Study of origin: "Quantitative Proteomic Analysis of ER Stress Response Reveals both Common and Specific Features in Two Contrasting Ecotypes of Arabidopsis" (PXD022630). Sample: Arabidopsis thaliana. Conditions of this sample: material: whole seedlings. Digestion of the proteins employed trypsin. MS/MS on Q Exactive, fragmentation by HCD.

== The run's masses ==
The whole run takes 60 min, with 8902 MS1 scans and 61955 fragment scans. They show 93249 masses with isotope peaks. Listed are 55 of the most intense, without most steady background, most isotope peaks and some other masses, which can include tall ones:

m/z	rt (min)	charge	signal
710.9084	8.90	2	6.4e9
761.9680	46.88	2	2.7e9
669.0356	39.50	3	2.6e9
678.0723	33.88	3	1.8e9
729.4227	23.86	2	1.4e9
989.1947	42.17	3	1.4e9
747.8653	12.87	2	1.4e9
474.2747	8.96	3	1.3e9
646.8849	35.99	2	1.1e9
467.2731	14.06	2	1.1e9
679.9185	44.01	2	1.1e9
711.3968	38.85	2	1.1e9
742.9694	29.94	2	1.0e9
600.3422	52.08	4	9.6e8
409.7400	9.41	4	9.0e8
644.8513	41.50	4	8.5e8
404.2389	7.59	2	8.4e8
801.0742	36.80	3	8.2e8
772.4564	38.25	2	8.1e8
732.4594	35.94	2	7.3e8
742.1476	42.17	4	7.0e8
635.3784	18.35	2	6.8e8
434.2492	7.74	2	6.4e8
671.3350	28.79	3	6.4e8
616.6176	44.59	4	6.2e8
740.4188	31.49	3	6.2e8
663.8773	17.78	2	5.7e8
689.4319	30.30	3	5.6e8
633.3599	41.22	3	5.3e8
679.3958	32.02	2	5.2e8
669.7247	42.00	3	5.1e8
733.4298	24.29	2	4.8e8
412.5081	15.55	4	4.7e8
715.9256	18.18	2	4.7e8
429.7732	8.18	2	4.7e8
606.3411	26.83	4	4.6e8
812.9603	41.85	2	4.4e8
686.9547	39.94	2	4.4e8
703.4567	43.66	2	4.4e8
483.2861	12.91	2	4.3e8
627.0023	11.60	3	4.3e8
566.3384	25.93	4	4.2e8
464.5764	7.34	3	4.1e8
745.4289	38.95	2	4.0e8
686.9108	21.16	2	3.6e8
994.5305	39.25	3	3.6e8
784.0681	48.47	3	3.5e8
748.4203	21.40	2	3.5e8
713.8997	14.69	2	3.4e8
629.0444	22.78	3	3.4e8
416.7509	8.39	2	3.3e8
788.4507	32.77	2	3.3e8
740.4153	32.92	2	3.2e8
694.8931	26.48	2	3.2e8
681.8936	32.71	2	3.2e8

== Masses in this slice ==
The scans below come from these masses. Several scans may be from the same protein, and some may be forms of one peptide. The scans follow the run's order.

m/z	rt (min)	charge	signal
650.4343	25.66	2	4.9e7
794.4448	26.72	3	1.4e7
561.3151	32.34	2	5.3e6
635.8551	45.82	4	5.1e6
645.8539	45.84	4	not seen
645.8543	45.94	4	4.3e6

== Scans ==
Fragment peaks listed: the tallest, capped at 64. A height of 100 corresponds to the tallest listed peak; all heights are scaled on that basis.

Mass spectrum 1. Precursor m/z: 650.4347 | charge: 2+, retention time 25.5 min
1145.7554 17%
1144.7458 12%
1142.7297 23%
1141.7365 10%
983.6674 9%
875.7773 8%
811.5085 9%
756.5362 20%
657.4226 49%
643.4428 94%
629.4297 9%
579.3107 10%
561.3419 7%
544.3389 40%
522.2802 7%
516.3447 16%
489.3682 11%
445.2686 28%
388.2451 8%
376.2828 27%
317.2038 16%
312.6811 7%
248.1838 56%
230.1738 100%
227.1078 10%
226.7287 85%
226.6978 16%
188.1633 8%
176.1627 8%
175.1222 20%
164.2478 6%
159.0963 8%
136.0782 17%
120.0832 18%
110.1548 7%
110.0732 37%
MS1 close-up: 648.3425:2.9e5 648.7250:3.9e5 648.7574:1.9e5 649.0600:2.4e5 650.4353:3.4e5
Peak identities: [(376.2828, "y1"), (489.3682, "y2"), (643.4428, "y4"), (756.5362, "y5"), (983.6674, "y8"), (317.2038, "b1"), (388.2451, "b2"), (445.2686, "b3"), (544.3389, "b4"), (657.4226, "b5"), (811.5085, "b7"), (516.3447, "a4"), (629.4297, "a5"), (230.1738, "whole tag")]
Hits:
1. (+229.16)-SAGVLPGIK(+229.16) - confident

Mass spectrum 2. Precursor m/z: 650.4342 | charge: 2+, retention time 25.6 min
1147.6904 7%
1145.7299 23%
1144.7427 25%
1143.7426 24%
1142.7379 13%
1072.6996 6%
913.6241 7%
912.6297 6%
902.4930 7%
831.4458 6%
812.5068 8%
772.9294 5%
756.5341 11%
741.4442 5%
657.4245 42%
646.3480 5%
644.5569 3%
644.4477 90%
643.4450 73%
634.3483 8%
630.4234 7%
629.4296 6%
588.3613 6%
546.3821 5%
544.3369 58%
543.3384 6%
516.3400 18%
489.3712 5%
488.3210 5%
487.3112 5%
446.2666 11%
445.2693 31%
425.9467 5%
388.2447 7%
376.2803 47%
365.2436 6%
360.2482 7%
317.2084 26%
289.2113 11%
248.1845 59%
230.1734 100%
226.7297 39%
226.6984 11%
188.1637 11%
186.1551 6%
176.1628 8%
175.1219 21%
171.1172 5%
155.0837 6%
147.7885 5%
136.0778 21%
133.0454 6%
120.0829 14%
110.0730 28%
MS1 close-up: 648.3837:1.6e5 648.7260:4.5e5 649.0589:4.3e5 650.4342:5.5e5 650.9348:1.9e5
Same precursor as scan 1 and at about the same time. The peaks in common include scan 1's b2, b3, b4, b5, y1, y2, y4 and y5.
Peak identities: [(376.2803, "y1"), (489.3712, "y2"), (546.3821, "y3"), (643.4450, "y4"), (756.5341, "y5"), (912.6297, "y7"), (317.2084, "b1"), (388.2447, "b2"), (445.2693, "b3"), (544.3369, "b4"), (657.4245, "b5"), (289.2113, "a1"), (360.2482, "a2"), (516.3400, "a4"), (629.4296, "a5"), (230.1734, "whole tag"), (446.2666, "b3 iso1")]
Hits:
1. (+229.16)-SAGVLPGIK(+229.16) - confident

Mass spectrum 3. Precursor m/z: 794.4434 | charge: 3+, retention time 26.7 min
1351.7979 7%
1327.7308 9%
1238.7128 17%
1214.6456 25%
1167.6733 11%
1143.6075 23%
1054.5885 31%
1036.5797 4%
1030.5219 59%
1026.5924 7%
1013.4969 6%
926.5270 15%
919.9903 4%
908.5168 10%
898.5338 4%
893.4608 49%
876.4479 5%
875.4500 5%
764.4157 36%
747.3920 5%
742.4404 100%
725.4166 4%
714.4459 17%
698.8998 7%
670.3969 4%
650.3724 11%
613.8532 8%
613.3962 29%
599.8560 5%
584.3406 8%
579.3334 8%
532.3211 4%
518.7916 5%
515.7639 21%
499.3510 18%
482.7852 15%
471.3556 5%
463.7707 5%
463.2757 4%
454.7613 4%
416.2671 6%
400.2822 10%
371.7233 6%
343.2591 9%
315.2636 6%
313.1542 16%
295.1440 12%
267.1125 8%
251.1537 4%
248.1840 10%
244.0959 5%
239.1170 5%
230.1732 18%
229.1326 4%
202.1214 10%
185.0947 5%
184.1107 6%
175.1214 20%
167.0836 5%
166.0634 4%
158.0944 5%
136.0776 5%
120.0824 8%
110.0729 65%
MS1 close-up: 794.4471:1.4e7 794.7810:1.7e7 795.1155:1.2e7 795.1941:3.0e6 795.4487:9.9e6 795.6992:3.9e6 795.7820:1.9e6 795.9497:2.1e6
Peak identities: [(175.1214, "y1"), (416.2671, "y4"), (579.3334, "y5"), (650.3724, "y6"), (764.4157, "y7"), (893.4608, "y8"), (1030.5219, "y9"), (515.7639, "y9++"), (1143.6075, "y10"), (1214.6456, "y11"), (1327.7308, "y12"), (343.2591, "b1"), (400.2822, "b2"), (499.3510, "b3"), (613.3962, "b4"), (742.4404, "b5"), (926.5270, "b7"), (1054.5885, "b8"), (1167.6733, "b9"), (1238.7128, "b10"), (1351.7979, "b11"), (158.0944, "y1-NH3"), (229.1326, "y2-NH3"), (747.3920, "y7-NH3"), (875.4500, "y8-H2O"), (1013.4969, "y9-NH3"), (725.4166, "b5-NH3"), (908.5168, "b7-H2O"), (1036.5797, "b8-H2O"), (315.2636, "a1"), (471.3556, "a3"), (714.4459, "a5"), (898.5338, "a7"), (1026.5924, "a8"), (167.0836, "int PS-H2O"), (185.0947, "int PS"), (239.1170, "int HE-CO"), (244.0959, "int NE"), (251.1537, "int IH"), (267.1125, "int HE"), (295.1440, "int PSQ-H2O"), (313.1542, "int PSQ"), (110.0729, "Imm-H"), (136.0776, "Imm-Y"), (230.1732, "whole tag"), (876.4479, "y8-H2O iso1")]
Hits:
1. (+229.16)-IGVNEPSQLAIHENAYGLAR - confident

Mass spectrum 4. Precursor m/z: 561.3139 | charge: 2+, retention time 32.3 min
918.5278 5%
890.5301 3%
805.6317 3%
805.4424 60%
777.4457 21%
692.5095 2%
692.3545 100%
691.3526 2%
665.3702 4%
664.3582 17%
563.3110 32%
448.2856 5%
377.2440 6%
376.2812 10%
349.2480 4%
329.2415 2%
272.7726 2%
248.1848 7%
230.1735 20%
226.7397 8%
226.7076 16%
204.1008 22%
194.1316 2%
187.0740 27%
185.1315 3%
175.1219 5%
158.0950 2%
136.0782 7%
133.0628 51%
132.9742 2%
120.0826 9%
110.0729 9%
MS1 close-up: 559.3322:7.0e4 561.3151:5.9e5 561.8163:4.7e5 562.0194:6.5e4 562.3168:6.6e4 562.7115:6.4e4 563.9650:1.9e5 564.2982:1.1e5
Peak identities: [(133.0628, "y1"), (204.1008, "y2"), (377.2440, "b1"), (448.2856, "b2"), (563.3110, "b3"), (692.3545, "b4"), (805.4424, "b5"), (918.5278, "b6"), (187.0740, "y2-NH3"), (349.2480, "a1"), (664.3582, "a4"), (777.4457, "a5"), (890.5301, "a6"), (185.1315, "int IA"), (120.0826, "Imm-F"), (230.1735, "whole tag"), (665.3702, "a4 iso1")]
Hits:
1. (+229.16)-FADELIAN - confident

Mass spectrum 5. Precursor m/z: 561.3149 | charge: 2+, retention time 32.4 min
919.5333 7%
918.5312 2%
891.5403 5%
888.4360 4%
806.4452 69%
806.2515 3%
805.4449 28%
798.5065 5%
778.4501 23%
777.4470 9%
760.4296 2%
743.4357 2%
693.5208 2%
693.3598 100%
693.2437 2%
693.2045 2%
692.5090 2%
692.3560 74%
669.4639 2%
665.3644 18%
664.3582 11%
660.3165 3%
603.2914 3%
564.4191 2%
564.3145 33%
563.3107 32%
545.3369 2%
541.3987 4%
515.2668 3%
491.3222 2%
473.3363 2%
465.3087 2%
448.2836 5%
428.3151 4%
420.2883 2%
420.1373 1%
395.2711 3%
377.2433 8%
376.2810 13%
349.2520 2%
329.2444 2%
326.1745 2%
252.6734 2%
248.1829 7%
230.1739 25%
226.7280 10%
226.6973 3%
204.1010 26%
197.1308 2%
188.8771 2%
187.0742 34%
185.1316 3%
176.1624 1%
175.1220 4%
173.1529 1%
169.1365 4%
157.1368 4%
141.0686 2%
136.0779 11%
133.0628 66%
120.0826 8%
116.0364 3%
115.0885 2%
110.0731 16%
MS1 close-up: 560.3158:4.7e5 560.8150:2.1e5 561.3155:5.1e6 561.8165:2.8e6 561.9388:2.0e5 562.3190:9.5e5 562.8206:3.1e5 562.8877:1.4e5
The same precursor as scan 4 and at about the same time. Recurring here: that scan's b1, b2, b3, b4, b5, b6, y1 and y2.
Peak identities: [(133.0628, "y1"), (204.1010, "y2"), (377.2433, "b1"), (448.2836, "b2"), (563.3107, "b3"), (692.3560, "b4"), (805.4449, "b5"), (918.5312, "b6"), (116.0364, "y1-NH3"), (187.0742, "y2-NH3"), (349.2520, "a1"), (420.2883, "a2"), (664.3582, "a4"), (777.4470, "a5"), (120.0826, "Imm-F"), (230.1739, "whole tag")]
Hits:
1. (+229.16)-FADELIAN - confident

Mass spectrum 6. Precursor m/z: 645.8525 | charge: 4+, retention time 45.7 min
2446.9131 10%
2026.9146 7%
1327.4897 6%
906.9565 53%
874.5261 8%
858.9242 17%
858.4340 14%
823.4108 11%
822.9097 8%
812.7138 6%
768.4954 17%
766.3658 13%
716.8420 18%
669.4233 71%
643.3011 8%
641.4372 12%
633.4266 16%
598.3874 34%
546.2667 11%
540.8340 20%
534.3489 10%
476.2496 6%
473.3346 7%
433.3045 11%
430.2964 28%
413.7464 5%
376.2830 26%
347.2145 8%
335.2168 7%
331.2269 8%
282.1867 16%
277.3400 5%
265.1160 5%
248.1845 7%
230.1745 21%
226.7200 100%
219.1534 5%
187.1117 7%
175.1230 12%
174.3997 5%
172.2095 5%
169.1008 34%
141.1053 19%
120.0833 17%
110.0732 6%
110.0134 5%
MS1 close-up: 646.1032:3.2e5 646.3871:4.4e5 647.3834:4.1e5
Peak identities: [(175.1230, "y1"), (347.2145, "y3"), (476.2496, "y4"), (643.3011, "y12++"), (716.8420, "y13++"), (766.3658, "y14++"), (822.9097, "y15++"), (858.4340, "y16++"), (906.9565, "y17++"), (331.2269, "b1"), (430.2964, "b2"), (598.3874, "b4"), (669.4233, "b5"), (768.4954, "b6"), (641.4372, "a5"), (141.1053, "int PA-CO"), (169.1008, "int PA"), (282.1867, "int PAI"), (120.0833, "Imm-F"), (230.1745, "whole tag"), (823.4108, "y15++ iso1"), (858.9242, "y16++ iso1")]
Hits:
1. (+229.16)-TVPAAVPAIVFLSGGQSEEEATR plus a sodium ion in place of a proton (+21.982 Da), site not determined - fairly confident

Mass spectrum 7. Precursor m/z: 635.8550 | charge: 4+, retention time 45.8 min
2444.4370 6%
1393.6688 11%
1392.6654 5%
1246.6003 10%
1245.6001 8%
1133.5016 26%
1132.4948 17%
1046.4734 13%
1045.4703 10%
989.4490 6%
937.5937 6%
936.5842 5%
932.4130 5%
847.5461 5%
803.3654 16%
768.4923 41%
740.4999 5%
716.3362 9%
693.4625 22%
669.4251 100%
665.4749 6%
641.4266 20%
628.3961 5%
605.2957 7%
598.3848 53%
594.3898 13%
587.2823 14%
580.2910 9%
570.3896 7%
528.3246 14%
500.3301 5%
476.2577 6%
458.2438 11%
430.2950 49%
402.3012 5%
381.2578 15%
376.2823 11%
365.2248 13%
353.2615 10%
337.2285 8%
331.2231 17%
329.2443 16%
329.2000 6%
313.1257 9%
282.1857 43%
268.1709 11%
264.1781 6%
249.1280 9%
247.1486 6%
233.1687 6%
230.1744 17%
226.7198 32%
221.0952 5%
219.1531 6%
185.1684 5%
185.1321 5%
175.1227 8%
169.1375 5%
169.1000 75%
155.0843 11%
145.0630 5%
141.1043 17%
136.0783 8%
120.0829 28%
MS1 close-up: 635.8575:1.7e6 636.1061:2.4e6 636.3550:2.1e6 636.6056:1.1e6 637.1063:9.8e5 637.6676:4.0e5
Peak identities: nothing assigned
Hits: not identified

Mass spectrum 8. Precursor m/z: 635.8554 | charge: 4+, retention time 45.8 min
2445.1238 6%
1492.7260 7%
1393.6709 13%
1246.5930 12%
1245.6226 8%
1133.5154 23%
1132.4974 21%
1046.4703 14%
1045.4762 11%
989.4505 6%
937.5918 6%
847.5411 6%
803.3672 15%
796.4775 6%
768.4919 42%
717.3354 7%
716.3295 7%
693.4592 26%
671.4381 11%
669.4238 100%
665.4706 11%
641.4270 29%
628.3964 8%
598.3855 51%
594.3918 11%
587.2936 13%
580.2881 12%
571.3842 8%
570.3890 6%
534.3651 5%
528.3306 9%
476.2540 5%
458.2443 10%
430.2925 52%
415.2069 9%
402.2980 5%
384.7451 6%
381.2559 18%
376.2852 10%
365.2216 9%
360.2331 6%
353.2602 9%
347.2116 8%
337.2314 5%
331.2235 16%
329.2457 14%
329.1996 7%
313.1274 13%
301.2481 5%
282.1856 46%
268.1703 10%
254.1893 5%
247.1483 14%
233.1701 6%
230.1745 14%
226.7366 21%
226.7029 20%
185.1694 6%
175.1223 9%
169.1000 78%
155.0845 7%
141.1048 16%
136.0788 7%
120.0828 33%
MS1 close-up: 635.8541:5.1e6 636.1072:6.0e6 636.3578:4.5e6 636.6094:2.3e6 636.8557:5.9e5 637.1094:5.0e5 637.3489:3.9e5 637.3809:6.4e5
Against scan 6, this peptide measures about 39.99 Da lighter. The peaks in common include scan 6's b1, b2, b4, b5, b6, y1, y3 and y4.
Peak identities: [(175.1223, "y1"), (347.2116, "y3"), (476.2540, "y4"), (587.2936, "y5"), (716.3295, "y6"), (803.3672, "y7"), (1045.4762, "y10"), (1132.4974, "y11"), (331.2235, "b1"), (430.2925, "b2"), (598.3855, "b4"), (669.4238, "b5"), (768.4919, "b6"), (329.1996, "y3-H2O"), (458.2443, "y4-H2O"), (847.5411, "b7-H2O"), (402.2980, "a2"), (570.3890, "a4"), (641.4270, "a5"), (141.1048, "int PA-CO"), (169.1000, "int PA"), (247.1483, "int VF"), (268.1703, "int VPA"), (282.1856, "int PAI"), (360.2331, "int IVF"), (381.2559, "int VPAI"), (528.3306, "int PAIVF"), (120.0828, "Imm-F"), (230.1745, "whole tag"), (1046.4703, "y10 iso1"), (1133.5154, "y11 iso1")]
Hits:
1. (+229.16)-TVPAAVPAIVFLSGGQSEE(-18.01)EATR - tentative
2. (+229.16)-TVPAAVPAIVFLSGGQSEEEAT(-18.01)R - doubtful
3. (+229.16)-TVPAAVPAIVFLSGGQSEEE(-18.01)ATR - doubtful
4. (+229.16)-TVPAAVPAIVFLSGGQSE(-18.01)EEATR - doubtful
Positional isomers that this scan does not fully resolve.

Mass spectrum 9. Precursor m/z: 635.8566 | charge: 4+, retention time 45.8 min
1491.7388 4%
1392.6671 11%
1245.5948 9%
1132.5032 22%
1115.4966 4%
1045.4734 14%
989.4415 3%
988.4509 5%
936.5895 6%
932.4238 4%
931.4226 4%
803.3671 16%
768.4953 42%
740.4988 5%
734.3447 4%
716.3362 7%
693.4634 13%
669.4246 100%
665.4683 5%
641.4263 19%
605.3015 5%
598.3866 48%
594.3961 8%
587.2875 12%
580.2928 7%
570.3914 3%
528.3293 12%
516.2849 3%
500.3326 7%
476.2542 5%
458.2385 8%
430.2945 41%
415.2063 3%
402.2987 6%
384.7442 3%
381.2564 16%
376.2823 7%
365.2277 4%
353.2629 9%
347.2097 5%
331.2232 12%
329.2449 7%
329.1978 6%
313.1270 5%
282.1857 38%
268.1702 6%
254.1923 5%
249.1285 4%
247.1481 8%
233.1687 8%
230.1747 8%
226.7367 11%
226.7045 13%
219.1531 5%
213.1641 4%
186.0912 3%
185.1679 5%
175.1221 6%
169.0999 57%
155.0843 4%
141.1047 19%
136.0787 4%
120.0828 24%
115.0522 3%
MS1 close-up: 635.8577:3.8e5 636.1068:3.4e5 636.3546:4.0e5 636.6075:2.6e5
Peak identities: nothing assigned
Hits: none found

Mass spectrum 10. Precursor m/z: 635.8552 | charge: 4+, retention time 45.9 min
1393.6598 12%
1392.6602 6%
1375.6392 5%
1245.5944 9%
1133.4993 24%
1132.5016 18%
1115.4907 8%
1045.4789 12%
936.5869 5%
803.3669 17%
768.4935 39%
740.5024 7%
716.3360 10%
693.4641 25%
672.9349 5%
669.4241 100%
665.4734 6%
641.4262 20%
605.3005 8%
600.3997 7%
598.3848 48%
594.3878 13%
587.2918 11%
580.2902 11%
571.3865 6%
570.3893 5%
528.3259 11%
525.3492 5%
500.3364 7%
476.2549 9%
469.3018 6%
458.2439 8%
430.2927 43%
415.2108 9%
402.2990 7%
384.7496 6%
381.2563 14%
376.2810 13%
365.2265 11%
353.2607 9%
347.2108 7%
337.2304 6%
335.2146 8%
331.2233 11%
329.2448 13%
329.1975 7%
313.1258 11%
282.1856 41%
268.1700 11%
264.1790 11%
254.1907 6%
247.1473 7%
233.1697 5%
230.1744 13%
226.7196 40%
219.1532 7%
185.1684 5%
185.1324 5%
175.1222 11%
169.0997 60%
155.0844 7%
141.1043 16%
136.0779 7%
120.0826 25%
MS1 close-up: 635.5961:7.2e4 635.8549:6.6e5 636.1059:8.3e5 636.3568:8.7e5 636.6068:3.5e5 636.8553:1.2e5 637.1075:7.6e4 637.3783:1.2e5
Peak identities: [(175.1222, "y1"), (347.2108, "y3"), (476.2549, "y4"), (605.3005, "y5"), (716.3360, "y6"), (803.3669, "y7"), (1045.4789, "y10"), (1132.5016, "y11"), (1245.5944, "y12"), (1392.6602, "y13"), (331.2233, "b1"), (430.2927, "b2"), (598.3848, "b4"), (669.4241, "b5"), (768.4935, "b6"), (936.5869, "b8"), (329.1975, "y3-H2O"), (458.2439, "y4-H2O"), (587.2918, "y5-H2O"), (1115.4907, "y11-NH3"), (1375.6392, "y13-NH3"), (402.2990, "a2"), (570.3893, "a4"), (641.4262, "a5"), (740.5024, "a6"), (141.1043, "int PA-CO"), (169.0997, "int PA"), (185.1324, "int AI"), (219.1532, "int VF-CO"), (247.1473, "int VF"), (268.1700, "int VPA"), (282.1856, "int PAI"), (381.2563, "int VPAI"), (528.3259, "int PAIVF"), (120.0826, "Imm-F"), (230.1744, "whole tag"), (1133.4993, "y11 iso1")]
Hits:
1. (+229.16)-TVPAAVPAIVFLSGGQSE(-18.01)EEATR - tentative
2. (+229.16)-TVPAAVPAIVFLSGGQS(-18.01)EEEATR - doubtful
3. (+229.16)-TVPAAVPAIVFLSGGQSEE(-18.01)EATR - doubtful
Positional isomers that this scan does not fully resolve.

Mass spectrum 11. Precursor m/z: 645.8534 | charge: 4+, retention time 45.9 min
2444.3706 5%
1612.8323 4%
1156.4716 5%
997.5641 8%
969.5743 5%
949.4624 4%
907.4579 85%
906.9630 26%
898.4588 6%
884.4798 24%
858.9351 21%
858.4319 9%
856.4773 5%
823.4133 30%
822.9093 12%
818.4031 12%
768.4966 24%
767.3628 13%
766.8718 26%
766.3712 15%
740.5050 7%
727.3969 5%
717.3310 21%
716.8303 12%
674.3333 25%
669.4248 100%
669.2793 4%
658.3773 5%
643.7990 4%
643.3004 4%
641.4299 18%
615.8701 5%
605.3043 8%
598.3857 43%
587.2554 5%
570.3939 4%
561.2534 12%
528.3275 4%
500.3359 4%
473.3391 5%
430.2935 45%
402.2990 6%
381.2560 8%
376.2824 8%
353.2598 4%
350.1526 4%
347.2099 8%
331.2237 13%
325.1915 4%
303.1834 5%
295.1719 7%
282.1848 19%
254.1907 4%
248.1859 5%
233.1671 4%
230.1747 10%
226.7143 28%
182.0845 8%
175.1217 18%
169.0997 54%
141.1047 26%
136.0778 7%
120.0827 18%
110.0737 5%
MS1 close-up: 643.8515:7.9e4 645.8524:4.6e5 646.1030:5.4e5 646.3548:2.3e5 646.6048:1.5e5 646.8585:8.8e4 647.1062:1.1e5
The same precursor as scan 6 and at about the same time. The peaks in common include scan 6's y1, y3, y12++, y13++, y14++, y15++, y16++ and y17++.
Peak identities: [(175.1217, "y1"), (347.2099, "y3"), (605.3043, "y5"), (643.3004, "y12++"), (716.8303, "y13++"), (766.3712, "y14++"), (822.9093, "y15++"), (858.4319, "y16++"), (906.9630, "y17++"), (331.2237, "b1"), (430.2935, "b2"), (598.3857, "b4"), (669.4248, "b5"), (768.4966, "b6"), (402.2990, "a2"), (570.3939, "a4"), (641.4299, "a5"), (740.5050, "a6"), (282.1848, "int PAI"), (381.2560, "int VPAI"), (528.3275, "int PAIVF"), (120.0827, "Imm-F"), (230.1747, "whole tag"), (643.7990, "y12++ iso1"), (717.3310, "y13++ iso1"), (766.8718, "y14++ iso1"), (767.3628, "y14++ iso2")]
Hits:
1. (+229.16)-TVPAAVPAIVFLSGGQSEEEATR with a sodium ion in place of a proton (+21.982 Da); the site is not settled - fairly confident

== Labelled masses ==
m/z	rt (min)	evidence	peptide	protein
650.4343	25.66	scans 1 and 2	(+229.16)-SAGVLPGIK(+229.16)	FBA6
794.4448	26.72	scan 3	(+229.16)-IGVNEPSQLAIHENAYGLAR	FBA6
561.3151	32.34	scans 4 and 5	(+229.16)-FADELIAN	FBA6 (or a close relative)
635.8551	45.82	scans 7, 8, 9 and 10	(+229.16)-TVPAAVPAIVFLSGGQSEE(-18.01)EATR (site uncertain)	FBA6 (or a close relative)
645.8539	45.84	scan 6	(+229.16)-TVPAAVPAIVFLSGGQSEEEATR with a sodium ion in place of a proton (+21.982 Da) (unlocalised)	FBA6 (or a close relative)
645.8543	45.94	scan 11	(+229.16)-TVPAAVPAIVFLSGGQSEEEATR + a sodium ion in place of a proton (+21.982 Da) (site open)	FBA6 (or a close relative)

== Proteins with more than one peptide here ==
- Scans 1, 2, 3, 4, 5, 6, 8 and 11: 4 peptides of Fructose-bisphosphate aldolase 6, cytosolic (FBA6, Q9SJQ9). These scans cover residues 8-15, 95-103, 149-168 and 254-276 of its 358 residues. 2 of the peptides could also come from a close relative. Scan 10 may belong here too.